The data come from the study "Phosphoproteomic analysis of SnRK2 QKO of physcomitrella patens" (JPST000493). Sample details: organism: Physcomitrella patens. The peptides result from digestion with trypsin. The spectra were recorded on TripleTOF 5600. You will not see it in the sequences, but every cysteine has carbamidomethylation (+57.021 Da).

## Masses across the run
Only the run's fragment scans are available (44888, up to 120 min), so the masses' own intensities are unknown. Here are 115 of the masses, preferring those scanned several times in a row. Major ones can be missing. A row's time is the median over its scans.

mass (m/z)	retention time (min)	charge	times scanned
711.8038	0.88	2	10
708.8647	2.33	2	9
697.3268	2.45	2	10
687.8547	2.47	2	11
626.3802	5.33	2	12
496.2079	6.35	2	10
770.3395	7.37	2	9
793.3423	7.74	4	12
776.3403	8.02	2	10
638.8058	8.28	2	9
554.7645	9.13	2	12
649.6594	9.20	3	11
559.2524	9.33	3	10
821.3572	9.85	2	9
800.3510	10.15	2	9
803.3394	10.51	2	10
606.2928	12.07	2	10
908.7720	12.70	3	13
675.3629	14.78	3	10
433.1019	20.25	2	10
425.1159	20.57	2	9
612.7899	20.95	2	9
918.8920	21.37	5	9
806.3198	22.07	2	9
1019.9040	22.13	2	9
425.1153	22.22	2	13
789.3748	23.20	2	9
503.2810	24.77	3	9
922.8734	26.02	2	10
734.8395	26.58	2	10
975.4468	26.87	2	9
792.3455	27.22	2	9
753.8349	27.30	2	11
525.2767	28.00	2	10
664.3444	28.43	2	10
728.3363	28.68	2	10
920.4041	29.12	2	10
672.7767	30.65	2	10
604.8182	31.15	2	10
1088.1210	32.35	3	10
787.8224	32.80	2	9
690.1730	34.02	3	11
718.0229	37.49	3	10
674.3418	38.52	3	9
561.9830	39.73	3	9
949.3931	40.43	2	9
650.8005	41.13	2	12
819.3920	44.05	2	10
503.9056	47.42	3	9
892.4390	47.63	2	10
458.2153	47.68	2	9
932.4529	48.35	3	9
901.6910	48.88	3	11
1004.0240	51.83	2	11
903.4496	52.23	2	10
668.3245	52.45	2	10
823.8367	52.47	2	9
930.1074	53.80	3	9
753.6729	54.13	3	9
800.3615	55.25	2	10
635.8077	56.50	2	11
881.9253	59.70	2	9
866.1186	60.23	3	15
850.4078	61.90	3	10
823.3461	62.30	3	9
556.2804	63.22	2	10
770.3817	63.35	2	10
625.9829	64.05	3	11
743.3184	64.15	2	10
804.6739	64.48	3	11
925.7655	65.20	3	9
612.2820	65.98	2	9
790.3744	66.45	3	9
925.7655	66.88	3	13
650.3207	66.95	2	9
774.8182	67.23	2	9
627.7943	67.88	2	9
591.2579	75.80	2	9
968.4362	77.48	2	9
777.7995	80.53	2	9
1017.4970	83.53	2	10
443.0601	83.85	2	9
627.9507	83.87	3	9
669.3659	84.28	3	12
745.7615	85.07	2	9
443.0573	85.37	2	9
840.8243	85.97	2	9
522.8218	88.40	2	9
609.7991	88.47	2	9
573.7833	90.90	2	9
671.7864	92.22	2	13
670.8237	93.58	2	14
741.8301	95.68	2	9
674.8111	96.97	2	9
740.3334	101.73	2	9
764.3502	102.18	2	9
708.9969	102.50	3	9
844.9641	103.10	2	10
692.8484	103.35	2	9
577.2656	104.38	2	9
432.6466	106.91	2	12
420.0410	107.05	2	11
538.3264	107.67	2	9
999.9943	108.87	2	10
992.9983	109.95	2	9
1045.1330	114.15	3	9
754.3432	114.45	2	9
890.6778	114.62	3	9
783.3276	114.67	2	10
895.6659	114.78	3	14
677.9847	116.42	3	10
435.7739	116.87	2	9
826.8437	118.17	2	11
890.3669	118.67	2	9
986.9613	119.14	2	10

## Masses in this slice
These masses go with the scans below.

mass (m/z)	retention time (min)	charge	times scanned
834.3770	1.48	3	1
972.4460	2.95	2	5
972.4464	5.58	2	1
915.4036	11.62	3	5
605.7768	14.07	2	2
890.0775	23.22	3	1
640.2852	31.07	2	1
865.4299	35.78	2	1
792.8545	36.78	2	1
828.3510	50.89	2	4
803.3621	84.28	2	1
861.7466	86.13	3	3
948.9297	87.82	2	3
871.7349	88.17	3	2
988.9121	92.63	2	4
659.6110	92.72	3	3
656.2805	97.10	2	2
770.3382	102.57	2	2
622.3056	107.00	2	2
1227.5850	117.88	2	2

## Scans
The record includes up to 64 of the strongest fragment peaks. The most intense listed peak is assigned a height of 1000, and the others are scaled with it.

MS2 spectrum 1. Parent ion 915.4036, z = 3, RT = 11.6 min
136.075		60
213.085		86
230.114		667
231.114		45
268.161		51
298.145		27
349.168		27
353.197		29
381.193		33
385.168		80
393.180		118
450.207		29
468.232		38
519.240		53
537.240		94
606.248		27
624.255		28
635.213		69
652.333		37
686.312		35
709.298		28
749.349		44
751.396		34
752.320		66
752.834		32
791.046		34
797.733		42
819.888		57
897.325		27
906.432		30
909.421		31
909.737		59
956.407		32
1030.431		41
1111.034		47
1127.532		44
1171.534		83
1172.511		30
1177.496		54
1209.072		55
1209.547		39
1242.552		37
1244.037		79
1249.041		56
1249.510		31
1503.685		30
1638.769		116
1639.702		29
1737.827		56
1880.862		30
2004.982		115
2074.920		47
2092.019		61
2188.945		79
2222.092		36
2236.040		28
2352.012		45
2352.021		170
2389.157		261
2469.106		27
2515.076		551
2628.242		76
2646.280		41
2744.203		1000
Labelled peaks:
- y2, 230.114
- y3, 393.180
- y9, 956.407
- b4, 381.193
- b6, 635.213
- b14++, 752.320
- b21, 2074.920
- b22, 2188.945
- b23, 2352.012
- b24, 2515.076
- y2-NH3, 213.085
- b5-H2O, 450.207
- b6-H3PO4, 537.240
- b23-H3PO4++, 1127.532
- b24-H3PO4++, 1209.072
- b24-H2O++, 1249.041
- b24-NH3++, 1249.510
- a4, 353.197
- parent-NH3+++, 909.737
- imm Y, 136.075
Best match: TAAHSS[+79.9663]PPRGPSYNPSTGGTANYYPN, about even / TAAHS[+79.9663]SPPRGPSYNPSTGGTANYYPN, less likely / TAAHSSPPRGPSY[+79.9663]NPSTGGTANYYPN, less likely

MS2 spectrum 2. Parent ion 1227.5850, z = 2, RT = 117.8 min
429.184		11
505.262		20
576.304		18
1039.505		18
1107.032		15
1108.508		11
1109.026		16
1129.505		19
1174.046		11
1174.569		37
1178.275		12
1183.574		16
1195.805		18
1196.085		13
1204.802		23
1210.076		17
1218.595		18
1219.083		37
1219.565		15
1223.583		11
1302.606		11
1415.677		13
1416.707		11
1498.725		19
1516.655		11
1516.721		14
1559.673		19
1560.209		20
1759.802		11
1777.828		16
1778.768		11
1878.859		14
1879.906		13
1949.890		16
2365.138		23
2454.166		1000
Labelled peaks:
- y5, 505.262
- y6, 576.304
- y11, 1039.505
- b11, 1302.606
- b12, 1415.677
- b13, 1516.721
- b16, 1777.828
- b17, 1878.859
- b18, 1949.890
- b22, 2365.138
- b4-H2O, 429.184
- b13-H2O, 1498.725
- b16-H2O, 1759.802
- b22-H2O++, 1174.046
- b22-NH3++, 1174.569
- parent-H2O++, 1218.595
- parent-NH3++, 1219.083
- parent, 2454.166
Best match: ELGM[+15.9949]PIVMHDYLTGGFTANTSLA, more likely than not / ELGMPIVM[+15.9949]HDYLTGGFTANTSLA, less likely

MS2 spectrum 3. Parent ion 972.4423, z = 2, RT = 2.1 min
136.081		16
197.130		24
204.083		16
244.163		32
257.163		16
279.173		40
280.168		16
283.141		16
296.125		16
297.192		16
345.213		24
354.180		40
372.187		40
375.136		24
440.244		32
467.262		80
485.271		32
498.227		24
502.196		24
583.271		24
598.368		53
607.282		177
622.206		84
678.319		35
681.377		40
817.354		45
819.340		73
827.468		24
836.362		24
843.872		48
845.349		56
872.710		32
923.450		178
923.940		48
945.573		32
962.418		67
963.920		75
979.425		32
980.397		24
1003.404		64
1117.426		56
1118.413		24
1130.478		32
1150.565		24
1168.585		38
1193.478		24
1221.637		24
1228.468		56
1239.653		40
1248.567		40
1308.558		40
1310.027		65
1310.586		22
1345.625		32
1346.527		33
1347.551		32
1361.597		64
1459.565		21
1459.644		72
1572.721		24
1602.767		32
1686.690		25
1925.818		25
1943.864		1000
Labelled peaks:
- y2, 244.163
- y5, 607.282
- y6, 678.319
- y9, 1003.404
- y9++, 502.196
- y10, 1117.426
- y12, 1346.527
- y13, 1459.644
- y14, 1572.721
- b4, 372.187
- b5, 485.271
- b8, 827.468
- y11-NH3, 1228.468
- b4-H2O, 354.180
- b5-H2O, 467.262
- b12-H3PO4, 1168.585
- b12-H2O, 1248.567
- b13-H3PO4, 1239.653
- b16-H3PO4, 1602.767
- parent-H3PO4++, 923.450
- parent-NH3++, 963.920
Best match: AAQTIITQNS[+79.9663]ASAPVS[+79.9663]PK, about even / AAQTIITQNSAS[+79.9663]APVS[+79.9663]PK, less likely

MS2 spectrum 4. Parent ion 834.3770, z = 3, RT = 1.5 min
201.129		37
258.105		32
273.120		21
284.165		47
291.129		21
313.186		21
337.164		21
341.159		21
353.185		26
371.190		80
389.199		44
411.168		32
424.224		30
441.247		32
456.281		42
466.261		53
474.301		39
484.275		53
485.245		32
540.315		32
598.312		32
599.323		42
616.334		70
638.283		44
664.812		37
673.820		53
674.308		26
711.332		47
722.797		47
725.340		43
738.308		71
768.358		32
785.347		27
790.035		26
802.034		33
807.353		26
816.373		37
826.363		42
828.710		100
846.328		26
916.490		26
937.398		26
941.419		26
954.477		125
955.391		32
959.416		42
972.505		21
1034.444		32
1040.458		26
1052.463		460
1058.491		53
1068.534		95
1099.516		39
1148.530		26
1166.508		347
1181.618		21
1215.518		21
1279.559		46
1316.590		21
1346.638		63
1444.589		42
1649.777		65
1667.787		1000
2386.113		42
Labelled peaks: none
Best match: unidentified

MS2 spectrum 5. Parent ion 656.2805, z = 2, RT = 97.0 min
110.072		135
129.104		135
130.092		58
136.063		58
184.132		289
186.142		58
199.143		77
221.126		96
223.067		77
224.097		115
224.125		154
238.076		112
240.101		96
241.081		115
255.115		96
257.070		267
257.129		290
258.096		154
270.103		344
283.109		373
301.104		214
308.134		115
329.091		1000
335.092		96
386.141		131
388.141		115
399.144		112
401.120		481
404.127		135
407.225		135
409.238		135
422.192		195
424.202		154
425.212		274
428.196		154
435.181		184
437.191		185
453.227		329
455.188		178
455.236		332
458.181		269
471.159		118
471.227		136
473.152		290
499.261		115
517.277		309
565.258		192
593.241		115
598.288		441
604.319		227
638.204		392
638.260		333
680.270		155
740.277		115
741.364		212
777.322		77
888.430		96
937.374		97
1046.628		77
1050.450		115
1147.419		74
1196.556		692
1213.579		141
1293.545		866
Labelled peaks:
- y4, 517.277
- y5, 604.319
- y6, 741.364
- y7, 888.430
- b2, 257.129
- b2-NH3, 240.101
- b9-H2O, 1147.419
- imm H, 110.072
Best match: QQS[+79.9663]FHSPCIK, highly likely

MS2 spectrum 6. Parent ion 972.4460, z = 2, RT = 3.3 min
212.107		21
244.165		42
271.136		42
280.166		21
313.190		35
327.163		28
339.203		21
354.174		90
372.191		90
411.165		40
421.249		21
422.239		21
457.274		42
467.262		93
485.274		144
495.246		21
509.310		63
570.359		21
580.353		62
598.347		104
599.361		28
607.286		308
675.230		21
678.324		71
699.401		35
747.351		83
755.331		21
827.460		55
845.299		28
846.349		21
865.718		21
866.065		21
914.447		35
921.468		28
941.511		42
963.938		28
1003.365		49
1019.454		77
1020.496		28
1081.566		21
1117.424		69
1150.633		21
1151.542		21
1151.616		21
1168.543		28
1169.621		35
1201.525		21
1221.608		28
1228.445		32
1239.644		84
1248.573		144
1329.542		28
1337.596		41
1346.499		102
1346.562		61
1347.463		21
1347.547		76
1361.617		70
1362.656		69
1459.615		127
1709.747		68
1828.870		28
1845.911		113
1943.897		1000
Labelled peaks:
- y2, 244.165
- y3, 411.165
- y5, 607.286
- y6, 678.324
- y10, 1117.424
- y12, 1346.562
- y13, 1459.615
- b3, 271.136
- b4, 372.191
- b5, 485.274
- b6, 598.347
- b7, 699.401
- b8, 827.460
- b9, 941.511
- b13, 1337.596
- y3-H3PO4, 313.190
- y5-H3PO4, 509.310
- y7-H3PO4, 747.351
- y10-H3PO4, 1019.454
- y11-NH3, 1228.445
- b4-H2O, 354.174
- b5-H2O, 467.262
- b6-H2O, 580.353
- b11-H2O, 1081.566
- b12-H2O, 1248.573
- b13-H3PO4, 1239.644
- a5, 457.274
- a6, 570.359
- parent-NH3++, 963.938
Best match: AAQTIITQNSAS[+79.9663]APVS[+79.9663]PK, about even / AAQTIITQNS[+79.9663]ASAPVS[+79.9663]PK, about even

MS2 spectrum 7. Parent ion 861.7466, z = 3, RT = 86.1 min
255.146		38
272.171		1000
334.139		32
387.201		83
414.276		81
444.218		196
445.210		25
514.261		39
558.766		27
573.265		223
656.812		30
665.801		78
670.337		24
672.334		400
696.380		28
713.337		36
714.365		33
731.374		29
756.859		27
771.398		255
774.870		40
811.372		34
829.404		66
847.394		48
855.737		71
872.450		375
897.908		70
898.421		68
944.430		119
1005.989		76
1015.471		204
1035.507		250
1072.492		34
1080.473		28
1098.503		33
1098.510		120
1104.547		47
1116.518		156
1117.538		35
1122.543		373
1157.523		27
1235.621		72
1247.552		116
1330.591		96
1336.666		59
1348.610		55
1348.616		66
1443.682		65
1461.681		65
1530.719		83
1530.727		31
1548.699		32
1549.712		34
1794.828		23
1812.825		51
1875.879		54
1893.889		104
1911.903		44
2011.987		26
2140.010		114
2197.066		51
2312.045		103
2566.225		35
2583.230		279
Labelled peaks:
- y2, 272.171
- y3, 387.201
- y4, 444.218
- y5, 573.265
- y6, 672.334
- y7, 771.398
- y8, 872.450
- y9, 1035.507
- y10, 1122.543
- y11, 1235.621
- y12, 1336.666
- b4, 514.261
- b6, 714.365
- b7, 829.404
- b8, 944.430
- b9, 1015.471
- b10, 1116.518
- b10++, 558.766
- b11, 1247.552
- b12, 1348.610
- b13, 1461.681
- b14, 1548.699
- b14++, 774.870
- b16, 1812.825
- b17, 1911.903
- b18++, 1005.989
- b19, 2140.010
- b20, 2197.066
- b21, 2312.045
- y2-NH3, 255.146
- y10-H2O, 1104.547
- b6-H2O, 696.380
- b10-H2O, 1098.503
- b12-H2O, 1330.591
- b12-H2O++, 665.801
- b13-H2O, 1443.682
- b14-H2O, 1530.719
- b15-H2O++, 847.394
- b16-H2O, 1794.828
- b16-H2O++, 897.908
- b16-NH3++, 898.421
- b17-H2O, 1893.889
- parent-H2O+++, 855.737
- parent, 2583.230
- b14 isotope, 1549.712
Best match: ERLDTVDDATMTLSYTVVEGDPR, almost certain

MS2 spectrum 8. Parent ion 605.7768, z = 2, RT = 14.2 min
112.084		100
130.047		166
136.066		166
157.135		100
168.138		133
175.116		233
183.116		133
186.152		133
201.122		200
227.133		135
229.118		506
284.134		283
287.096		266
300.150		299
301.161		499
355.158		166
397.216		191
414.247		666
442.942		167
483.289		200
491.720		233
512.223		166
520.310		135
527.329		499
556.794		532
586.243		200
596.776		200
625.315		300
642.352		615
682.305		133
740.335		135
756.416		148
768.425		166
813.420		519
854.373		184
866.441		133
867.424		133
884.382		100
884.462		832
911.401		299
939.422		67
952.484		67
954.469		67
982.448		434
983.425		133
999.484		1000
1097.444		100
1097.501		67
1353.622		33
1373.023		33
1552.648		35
Labelled peaks:
- y1, 175.116
- y4, 512.223
- y5, 625.315
- y6, 740.335
- y7, 854.373
- y8, 911.401
- y9, 982.448
- y9++, 491.720
- y10, 1097.444
- b2, 229.118
- b3, 300.150
- b6, 586.243
- y3-H3PO4, 301.161
- y4-H3PO4, 414.247
- y5-H3PO4, 527.329
- y6-H3PO4, 642.352
- y8-H3PO4, 813.420
- y9-H3PO4, 884.462
- y10-H3PO4, 999.484
- b7-NH3, 682.305
- a2, 201.122
- parent-H3PO4++, 556.794
- parent-H2O++, 596.776
- internal GND, 287.096
Best match: LDAGNDLLGS[+79.9663]R, almost certain

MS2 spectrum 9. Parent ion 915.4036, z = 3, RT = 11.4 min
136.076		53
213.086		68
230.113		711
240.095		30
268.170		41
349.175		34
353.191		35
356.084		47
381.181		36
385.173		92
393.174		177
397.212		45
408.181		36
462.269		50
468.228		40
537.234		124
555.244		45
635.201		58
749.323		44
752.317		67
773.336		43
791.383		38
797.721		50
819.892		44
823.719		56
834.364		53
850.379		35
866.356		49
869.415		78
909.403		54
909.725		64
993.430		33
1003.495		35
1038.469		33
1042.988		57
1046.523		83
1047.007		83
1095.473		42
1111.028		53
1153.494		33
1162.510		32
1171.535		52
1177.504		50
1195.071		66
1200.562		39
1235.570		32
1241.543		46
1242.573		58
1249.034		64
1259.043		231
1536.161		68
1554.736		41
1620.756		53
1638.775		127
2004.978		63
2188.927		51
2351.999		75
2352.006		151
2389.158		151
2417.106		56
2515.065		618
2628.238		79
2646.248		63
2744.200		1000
Labelled peaks:
- y2, 230.113
- y3, 393.174
- y12, 1241.543
- y20++, 1095.473
- b4, 381.181
- b5, 468.228
- b6, 555.244
- b14++, 752.317
- b22, 2188.927
- b23, 2352.006
- b24, 2515.065
- y2-NH3, 213.086
- b6-H2O, 537.234
- b20-H2O++, 993.430
- b24-H2O++, 1249.034
- a4, 353.191
- parent-H2O+++, 909.403
- parent-NH3+++, 909.725
- imm Y, 136.076
Best match: TAAHSSPPRGPSY[+79.9663]NPSTGGTANYYPN, about even

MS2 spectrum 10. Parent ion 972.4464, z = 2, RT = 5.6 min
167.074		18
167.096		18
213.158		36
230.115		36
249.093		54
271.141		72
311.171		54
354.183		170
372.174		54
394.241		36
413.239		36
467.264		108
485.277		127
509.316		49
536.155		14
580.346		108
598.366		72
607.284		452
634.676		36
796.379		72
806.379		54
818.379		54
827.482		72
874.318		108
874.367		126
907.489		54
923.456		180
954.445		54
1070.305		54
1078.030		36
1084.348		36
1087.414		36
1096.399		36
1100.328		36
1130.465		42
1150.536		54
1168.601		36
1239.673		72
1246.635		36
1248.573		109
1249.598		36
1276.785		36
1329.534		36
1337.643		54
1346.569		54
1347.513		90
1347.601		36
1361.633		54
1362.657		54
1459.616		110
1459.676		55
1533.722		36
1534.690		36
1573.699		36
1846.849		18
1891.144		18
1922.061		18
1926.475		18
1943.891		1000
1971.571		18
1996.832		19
Labelled peaks:
- y5, 607.284
- y13, 1459.616
- b3, 271.141
- b5, 485.277
- b6, 598.366
- b15, 1533.722
- y5-H3PO4, 509.316
- y8-H3PO4, 818.379
- y12-NH3, 1329.534
- y13-H3PO4, 1361.633
- b4-H2O, 354.183
- b5-H2O, 467.264
- b6-H2O, 580.346
- b12-H3PO4, 1168.601
- b12-H2O, 1248.573
- parent-H3PO4++, 923.456
- parent, 1943.891
Best match: AAQTIITQNSAS[+79.9663]APVS[+79.9663]PK, about even / AAQTIIT[+79.9663]QNSASAPVS[+79.9663]PK, less likely / AAQTIITQNS[+79.9663]ASAPVS[+79.9663]PK, less likely

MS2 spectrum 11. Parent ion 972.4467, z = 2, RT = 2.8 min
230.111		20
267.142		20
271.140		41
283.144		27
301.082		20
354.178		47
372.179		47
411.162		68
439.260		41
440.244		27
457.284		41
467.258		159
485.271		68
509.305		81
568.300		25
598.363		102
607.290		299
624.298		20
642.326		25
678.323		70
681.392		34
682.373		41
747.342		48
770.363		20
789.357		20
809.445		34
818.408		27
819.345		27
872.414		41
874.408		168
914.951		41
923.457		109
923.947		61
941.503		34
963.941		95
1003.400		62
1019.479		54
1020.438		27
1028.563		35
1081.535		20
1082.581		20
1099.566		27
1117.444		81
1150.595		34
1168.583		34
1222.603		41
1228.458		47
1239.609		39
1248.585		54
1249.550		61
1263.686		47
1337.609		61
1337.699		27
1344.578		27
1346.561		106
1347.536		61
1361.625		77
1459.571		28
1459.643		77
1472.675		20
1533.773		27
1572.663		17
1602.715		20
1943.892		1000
Labelled peaks:
- y3, 411.162
- y5, 607.290
- y6, 678.323
- y9, 1003.400
- y10, 1117.444
- y12, 1346.561
- y13, 1459.643
- b3, 271.140
- b5, 485.271
- b6, 598.363
- b9, 941.503
- b11, 1099.566
- b13, 1337.609
- y5-H3PO4, 509.305
- y7-H3PO4, 747.342
- y11-NH3, 1228.458
- y13-H3PO4, 1361.625
- b4-H2O, 354.178
- b5-H2O, 467.258
- b7-H2O, 681.392
- b7-NH3, 682.373
- b8-H2O, 809.445
- b12-H3PO4, 1168.583
- b12-H2O, 1248.585
- b12-NH3, 1249.550
- b13-H3PO4, 1239.609
- parent-H3PO4++, 923.457
- parent-NH3++, 963.941
- parent, 1943.892
Best match: AAQTIITQNSAS[+79.9663]APVS[+79.9663]PK, highly likely / AAQTIITQNS[+79.9663]ASAPVS[+79.9663]PK, less likely

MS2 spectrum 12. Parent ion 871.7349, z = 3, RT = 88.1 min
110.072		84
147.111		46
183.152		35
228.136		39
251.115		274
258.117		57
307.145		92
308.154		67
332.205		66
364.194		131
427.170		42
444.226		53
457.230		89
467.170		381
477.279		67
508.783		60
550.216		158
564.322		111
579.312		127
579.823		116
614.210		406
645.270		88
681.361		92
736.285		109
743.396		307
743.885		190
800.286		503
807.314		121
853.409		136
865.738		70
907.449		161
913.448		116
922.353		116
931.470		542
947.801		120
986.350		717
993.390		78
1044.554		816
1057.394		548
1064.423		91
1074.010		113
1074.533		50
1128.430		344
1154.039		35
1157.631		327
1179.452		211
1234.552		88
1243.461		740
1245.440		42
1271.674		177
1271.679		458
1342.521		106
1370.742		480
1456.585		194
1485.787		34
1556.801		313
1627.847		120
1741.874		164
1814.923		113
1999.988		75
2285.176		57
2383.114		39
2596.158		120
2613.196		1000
Labelled peaks:
- y1, 147.111
- y2, 307.145
- y3, 467.170
- y4, 614.210
- y5, 800.286
- y7, 986.350
- y8, 1057.394
- y9, 1128.430
- y10, 1243.461
- y11, 1342.521
- y12, 1456.585
- b2, 251.115
- b3, 364.194
- b4, 477.279
- b5, 564.322
- b8, 931.470
- b9, 1044.554
- b10, 1157.631
- b10++, 579.312
- b11, 1271.674
- b12, 1370.742
- b13, 1485.787
- b13++, 743.396
- b14, 1556.801
- b15, 1627.847
- b17++, 907.449
- b18, 1999.988
- b19++, 1074.010
- b20++, 1154.039
- y4-CH4SO, 550.216
- y5-CH4SO, 736.285
- y7-CH4SO, 922.353
- y8-CH4SO, 993.390
- y9-CH4SO, 1064.423
- y10-CH4SO, 1179.452
- b8-H2O, 913.448
- b8-H2O++, 457.230
- parent-H2O+++, 865.738
- parent, 2613.196
- internal LN, 228.136
- imm H, 110.072
Best match: [+42.0106]-AHIISHTEILNVDAADAWM[+15.9949]CCK, almost certain

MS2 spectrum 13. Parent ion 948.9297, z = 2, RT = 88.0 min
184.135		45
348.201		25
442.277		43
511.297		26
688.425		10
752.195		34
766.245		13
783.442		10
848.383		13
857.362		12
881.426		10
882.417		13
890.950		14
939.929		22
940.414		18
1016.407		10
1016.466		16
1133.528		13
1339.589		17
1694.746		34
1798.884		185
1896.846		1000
Labelled peaks:
- y4, 442.277
- y8, 881.426
- y10, 1133.528
- y5-H3PO4, 511.297
- y8-H3PO4, 783.442
- parent-H2O++, 939.929
- parent-NH3++, 940.414
- parent, 1896.846
Best match: ASLYEAEHDGSKS[+79.9663]PVAR, highly likely

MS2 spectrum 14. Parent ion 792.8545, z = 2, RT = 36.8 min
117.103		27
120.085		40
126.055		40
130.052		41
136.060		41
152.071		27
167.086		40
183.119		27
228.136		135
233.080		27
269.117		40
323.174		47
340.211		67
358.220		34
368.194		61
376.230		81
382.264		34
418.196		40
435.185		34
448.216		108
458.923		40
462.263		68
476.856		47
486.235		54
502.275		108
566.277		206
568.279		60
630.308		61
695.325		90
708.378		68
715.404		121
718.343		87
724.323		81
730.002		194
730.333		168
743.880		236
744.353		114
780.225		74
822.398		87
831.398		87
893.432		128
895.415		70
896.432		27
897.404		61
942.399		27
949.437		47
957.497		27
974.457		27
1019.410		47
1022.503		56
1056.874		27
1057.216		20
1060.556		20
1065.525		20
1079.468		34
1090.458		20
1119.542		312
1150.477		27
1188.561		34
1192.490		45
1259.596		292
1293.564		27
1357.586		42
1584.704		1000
Labelled peaks:
- y4, 448.216
- y6, 708.378
- y7, 822.398
- y8, 893.432
- y9, 1022.503
- y10, 1119.542
- y12, 1357.586
- b2, 228.136
- y11-H3PO4, 1188.561
- y12-H3PO4, 1259.596
- y12-H3PO4++, 630.308
- b4-H3PO4, 368.194
- parent-H3PO4++, 743.880
- parent, 1584.704
Best match: VQAS[+79.9663]PEANFLSGER, almost certain

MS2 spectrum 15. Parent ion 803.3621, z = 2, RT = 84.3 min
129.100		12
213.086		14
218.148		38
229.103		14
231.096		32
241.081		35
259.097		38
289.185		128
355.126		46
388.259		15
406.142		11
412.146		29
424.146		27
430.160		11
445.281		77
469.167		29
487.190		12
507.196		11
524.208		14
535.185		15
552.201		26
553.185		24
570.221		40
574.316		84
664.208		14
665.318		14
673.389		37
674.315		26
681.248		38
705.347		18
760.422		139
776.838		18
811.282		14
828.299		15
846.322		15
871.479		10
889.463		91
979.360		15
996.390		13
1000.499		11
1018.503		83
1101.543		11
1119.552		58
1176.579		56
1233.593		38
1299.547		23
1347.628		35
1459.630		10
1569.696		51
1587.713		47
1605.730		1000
Labelled peaks:
- y2, 218.148
- y3, 289.185
- y4, 388.259
- y5, 445.281
- y6, 574.316
- y7, 673.389
- y8, 760.422
- y9, 889.463
- y10, 1018.503
- y11, 1119.552
- y12, 1176.579
- y13, 1233.593
- y14, 1347.628
- y14++, 674.315
- b2, 259.097
- b4, 430.160
- b8, 846.322
- b15, 1459.630
- y10-H2O, 1000.499
- y11-H2O, 1101.543
- y14-H2O++, 665.318
- b2-H2O, 241.081
- b3-H2O, 355.126
- b4-H2O, 412.146
- b5-H2O, 469.167
- b6-H2O, 570.221
- b8-H2O, 828.299
- b13-H2O, 1299.547
- a2, 231.096
- parent, 1605.730
Best match: EENGGTEESVEGVAAK, almost certain

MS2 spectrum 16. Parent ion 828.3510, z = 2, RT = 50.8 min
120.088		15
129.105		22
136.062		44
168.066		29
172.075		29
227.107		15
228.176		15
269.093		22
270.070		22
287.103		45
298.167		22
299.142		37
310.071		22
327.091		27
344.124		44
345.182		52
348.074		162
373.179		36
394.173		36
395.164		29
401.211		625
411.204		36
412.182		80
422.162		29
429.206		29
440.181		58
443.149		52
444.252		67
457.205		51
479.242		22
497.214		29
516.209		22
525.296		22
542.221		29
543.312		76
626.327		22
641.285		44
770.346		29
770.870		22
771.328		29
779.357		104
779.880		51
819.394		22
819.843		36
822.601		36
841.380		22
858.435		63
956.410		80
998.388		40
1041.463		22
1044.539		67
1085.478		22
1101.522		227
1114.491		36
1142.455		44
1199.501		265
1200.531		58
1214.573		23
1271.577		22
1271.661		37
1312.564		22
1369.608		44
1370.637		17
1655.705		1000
Labelled peaks:
- y3, 443.149
- y4, 542.221
- y5, 641.285
- y6, 770.346
- y7, 956.410
- y9, 1142.455
- y10, 1199.501
- y11, 1312.564
- y12, 1369.608
- y14++, 771.328
- b2, 172.075
- b3, 287.103
- b4, 344.124
- b5, 457.205
- b11, 1114.491
- y3-H3PO4, 345.182
- y4-H3PO4, 444.252
- y5-H3PO4, 543.312
- y7-H3PO4, 858.435
- y10-H3PO4, 1101.522
- b3-H2O, 269.093
- b3-NH3, 270.070
- b4-NH3, 327.091
- b5-NH3, 440.181
- b10-NH3, 998.388
- parent-H3PO4++, 779.357
- parent-NH3++, 819.843
- parent, 1655.705
Best match: NGDGLGGEWEVVS[+79.9663]EK, almost certain

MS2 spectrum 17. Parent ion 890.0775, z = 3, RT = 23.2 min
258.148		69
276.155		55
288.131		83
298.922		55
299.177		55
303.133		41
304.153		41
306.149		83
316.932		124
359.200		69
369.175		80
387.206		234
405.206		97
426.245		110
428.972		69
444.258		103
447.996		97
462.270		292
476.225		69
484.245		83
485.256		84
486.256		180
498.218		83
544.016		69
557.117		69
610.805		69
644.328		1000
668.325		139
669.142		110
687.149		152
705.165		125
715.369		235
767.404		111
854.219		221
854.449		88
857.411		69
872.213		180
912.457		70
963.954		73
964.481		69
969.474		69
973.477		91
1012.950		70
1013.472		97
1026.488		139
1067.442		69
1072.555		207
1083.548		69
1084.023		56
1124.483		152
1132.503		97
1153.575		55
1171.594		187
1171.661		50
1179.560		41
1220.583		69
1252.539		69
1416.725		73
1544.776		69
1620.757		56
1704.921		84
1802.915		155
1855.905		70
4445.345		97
Labelled peaks:
- y2, 276.155
- y6, 644.328
- y7, 715.369
- y11, 1067.442
- y12, 1124.483
- y14, 1252.539
- y27++, 1132.503
- b3, 306.149
- b4, 405.206
- b12, 973.477
- b13, 1072.555
- b14, 1171.594
- b17, 1416.725
- b19, 1544.776
- y2-H2O, 258.148
- y10-H3PO4, 912.457
- y11-H3PO4, 969.474
- y12-H3PO4, 1026.488
- b3-H2O, 288.131
- b4-H2O, 387.206
- b24-H3PO4, 1855.905
- parent-H3PO4+++, 857.411
- internal SSAG, 303.133
- internal PAAEE, 498.218
Best match: FASVPSGGGGGVVVSSAGAGGGS[+79.9663]AAPAAEEK, highly likely

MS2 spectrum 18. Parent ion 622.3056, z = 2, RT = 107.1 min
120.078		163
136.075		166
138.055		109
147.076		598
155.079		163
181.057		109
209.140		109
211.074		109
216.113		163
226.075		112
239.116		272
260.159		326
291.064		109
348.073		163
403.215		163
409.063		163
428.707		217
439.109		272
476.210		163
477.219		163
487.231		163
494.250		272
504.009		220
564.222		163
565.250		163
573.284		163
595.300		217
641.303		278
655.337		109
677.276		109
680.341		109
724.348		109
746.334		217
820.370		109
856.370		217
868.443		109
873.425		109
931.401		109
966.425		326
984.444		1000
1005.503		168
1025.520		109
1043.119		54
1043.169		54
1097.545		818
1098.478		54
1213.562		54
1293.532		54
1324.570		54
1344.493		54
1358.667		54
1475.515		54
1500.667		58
Labelled peaks:
- y1, 147.076
- y2, 260.159
- y9, 1005.503
- b2, 239.116
- b6, 641.303
- b8++, 428.707
- b9, 984.444
- b10, 1097.545
- b7-H2O, 724.348
- b9-H2O, 966.425
- imm F, 120.078
Best match: HTPGTFTNQLQ, highly likely

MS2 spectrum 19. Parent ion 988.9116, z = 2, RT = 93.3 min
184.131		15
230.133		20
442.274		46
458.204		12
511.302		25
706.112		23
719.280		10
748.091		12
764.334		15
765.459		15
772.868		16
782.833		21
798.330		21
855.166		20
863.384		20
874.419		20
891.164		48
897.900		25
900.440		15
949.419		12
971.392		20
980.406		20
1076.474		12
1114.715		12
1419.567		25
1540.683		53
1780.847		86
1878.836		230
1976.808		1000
Labelled peaks:
- y4, 442.274
- y5-H3PO4, 511.302
- b13-H3PO4++, 719.280
- parent-NH3++, 980.406
- parent, 1976.808
Best match: AS[+79.9663]LYEAEHDGSKS[+79.9663]PVAR, less likely / ASLYEAEHDGS[+79.9663]KS[+79.9663]PVAR, less likely / ASLY[+79.9663]EAEHDGSKS[+79.9663]PVAR, less likely

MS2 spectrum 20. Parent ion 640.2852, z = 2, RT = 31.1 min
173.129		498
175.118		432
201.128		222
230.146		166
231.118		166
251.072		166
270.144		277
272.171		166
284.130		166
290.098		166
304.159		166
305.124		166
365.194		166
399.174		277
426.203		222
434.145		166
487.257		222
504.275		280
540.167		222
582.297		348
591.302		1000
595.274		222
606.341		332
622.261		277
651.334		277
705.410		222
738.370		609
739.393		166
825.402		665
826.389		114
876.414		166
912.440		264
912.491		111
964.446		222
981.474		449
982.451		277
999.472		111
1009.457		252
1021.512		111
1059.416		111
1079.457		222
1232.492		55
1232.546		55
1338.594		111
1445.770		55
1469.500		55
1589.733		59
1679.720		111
Labelled peaks:
- y1, 175.118
- y2, 304.159
- y4, 504.275
- y5, 651.334
- y6, 738.370
- y7, 825.402
- y8, 912.440
- y9, 999.472
- y4-NH3, 487.257
- y9-H2O, 981.474
- y9-NH3, 982.451
- b3-H3PO4, 270.144
- parent-H3PO4++, 591.302
Best match: S[+79.9663]LSSSSFSIER, more likely than not / SLS[+79.9663]SSSFSIER, less likely

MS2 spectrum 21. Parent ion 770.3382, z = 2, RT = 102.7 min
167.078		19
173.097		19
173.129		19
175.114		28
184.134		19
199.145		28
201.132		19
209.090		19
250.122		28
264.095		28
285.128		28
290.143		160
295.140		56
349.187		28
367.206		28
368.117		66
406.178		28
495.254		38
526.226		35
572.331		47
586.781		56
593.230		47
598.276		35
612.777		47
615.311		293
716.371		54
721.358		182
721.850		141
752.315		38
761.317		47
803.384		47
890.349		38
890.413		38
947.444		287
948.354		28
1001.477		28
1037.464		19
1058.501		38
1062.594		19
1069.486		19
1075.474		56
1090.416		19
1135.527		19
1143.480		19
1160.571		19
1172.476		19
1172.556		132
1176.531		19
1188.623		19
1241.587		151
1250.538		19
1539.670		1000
Labelled peaks:
- y2, 290.143
- y5, 615.311
- y6, 716.371
- y7, 803.384
- y8, 890.413
- y9, 947.444
- y11, 1172.556
- y11++, 586.781
- b3, 368.117
- b5, 593.230
- b12, 1250.538
- y5-NH3, 598.276
- y12-H3PO4, 1241.587
- b5-H3PO4, 495.254
- a2, 173.129
- parent-H3PO4++, 721.358
- parent, 1539.670
Best match: SLS[+79.9663]PQGSSTPIDDR, highly likely / S[+79.9663]LSPQGSSTPIDDR, less likely

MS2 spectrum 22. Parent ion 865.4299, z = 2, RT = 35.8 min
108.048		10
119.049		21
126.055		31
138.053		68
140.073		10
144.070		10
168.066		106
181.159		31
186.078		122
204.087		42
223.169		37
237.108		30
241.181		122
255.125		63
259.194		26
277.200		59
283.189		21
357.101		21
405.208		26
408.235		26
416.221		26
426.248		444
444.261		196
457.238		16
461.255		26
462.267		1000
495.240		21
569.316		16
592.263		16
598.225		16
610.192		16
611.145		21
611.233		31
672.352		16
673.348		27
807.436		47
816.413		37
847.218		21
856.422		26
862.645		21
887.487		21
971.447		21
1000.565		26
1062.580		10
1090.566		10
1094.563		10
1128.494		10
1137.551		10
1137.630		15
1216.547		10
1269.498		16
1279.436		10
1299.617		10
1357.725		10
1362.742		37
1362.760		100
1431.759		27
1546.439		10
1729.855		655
Labelled peaks:
- y7, 887.487
- y8, 1000.565
- y9, 1137.630
- y9++, 569.316
- y12, 1362.742
- b9, 971.447
- y12-NH3++, 673.348
- y13-H3PO4, 1431.759
- parent-H2O++, 856.422
- parent, 1729.855
Best match: LSS[+79.9663]PGAHLQIQLEEK, about even / LS[+79.9663]SPGAHLQIQLEEK, about even

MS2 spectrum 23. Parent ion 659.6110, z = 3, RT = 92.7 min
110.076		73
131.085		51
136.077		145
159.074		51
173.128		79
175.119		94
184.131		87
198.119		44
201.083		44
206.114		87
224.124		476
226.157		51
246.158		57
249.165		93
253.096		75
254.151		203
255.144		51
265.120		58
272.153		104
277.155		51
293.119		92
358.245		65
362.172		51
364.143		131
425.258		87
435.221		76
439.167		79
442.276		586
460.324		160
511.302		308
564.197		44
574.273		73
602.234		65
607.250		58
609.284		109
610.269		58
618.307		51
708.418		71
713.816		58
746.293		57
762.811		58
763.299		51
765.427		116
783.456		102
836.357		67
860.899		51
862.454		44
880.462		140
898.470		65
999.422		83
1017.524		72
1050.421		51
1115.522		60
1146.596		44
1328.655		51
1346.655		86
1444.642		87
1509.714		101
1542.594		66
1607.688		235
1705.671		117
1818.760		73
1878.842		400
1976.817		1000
Labelled peaks:
- y1, 175.119
- y2, 246.158
- y4, 442.276
- y5, 609.284
- y14, 1705.671
- y15, 1818.760
- b2, 159.074
- y4-NH3, 425.258
- y5-H3PO4, 511.302
- y8-H3PO4, 783.456
- y9-H3PO4, 898.470
- y10-H2O, 1115.522
- y12-H3PO4++, 618.307
- y13-H2O, 1444.642
- y14-H3PO4, 1607.688
- y15-H3PO4++, 860.899
- b3-H2O, 254.151
- a2, 131.085
- parent, 1976.817
- imm Y, 136.077
Best match: ASLY[+79.9663]EAEHDGSKS[+79.9663]PVAR, highly likely / ASLYEAEHDGS[+79.9663]KS[+79.9663]PVAR, less likely

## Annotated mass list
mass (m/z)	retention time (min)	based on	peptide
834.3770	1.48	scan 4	unassigned
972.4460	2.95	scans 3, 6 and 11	AAQTIITQNSAS[+79.9663]APVS[+79.9663]PK (site uncertain)
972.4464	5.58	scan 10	AAQTIITQNSAS[+79.9663]APVS[+79.9663]PK (site uncertain)
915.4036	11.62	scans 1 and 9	TAAHSSPPRGPSY[+79.9663]NPSTGGTANYYPN (uncertain)
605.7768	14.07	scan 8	LDAGNDLLGS[+79.9663]R
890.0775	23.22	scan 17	FASVPSGGGGGVVVSSAGAGGGS[+79.9663]AAPAAEEK
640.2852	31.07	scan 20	S[+79.9663]LSSSSFSIER (site uncertain)
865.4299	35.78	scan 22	LSS[+79.9663]PGAHLQIQLEEK (site uncertain)
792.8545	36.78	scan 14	VQAS[+79.9663]PEANFLSGER
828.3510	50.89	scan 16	NGDGLGGEWEVVS[+79.9663]EK
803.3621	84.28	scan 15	EENGGTEESVEGVAAK
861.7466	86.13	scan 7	ERLDTVDDATMTLSYTVVEGDPR
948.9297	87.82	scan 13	ASLYEAEHDGSKS[+79.9663]PVAR
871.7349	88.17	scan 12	[+42.0106]-AHIISHTEILNVDAADAWM[+15.9949]CCK
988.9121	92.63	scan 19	AS[+79.9663]LYEAEHDGSKS[+79.9663]PVAR (only a guess)
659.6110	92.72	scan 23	ASLY[+79.9663]EAEHDGSKS[+79.9663]PVAR (site uncertain)
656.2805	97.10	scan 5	QQS[+79.9663]FHSPCIK
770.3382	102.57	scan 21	SLS[+79.9663]PQGSSTPIDDR (site uncertain)
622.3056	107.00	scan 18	HTPGTFTNQLQ
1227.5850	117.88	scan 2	ELGM[+15.9949]PIVMHDYLTGGFTANTSLA (site uncertain)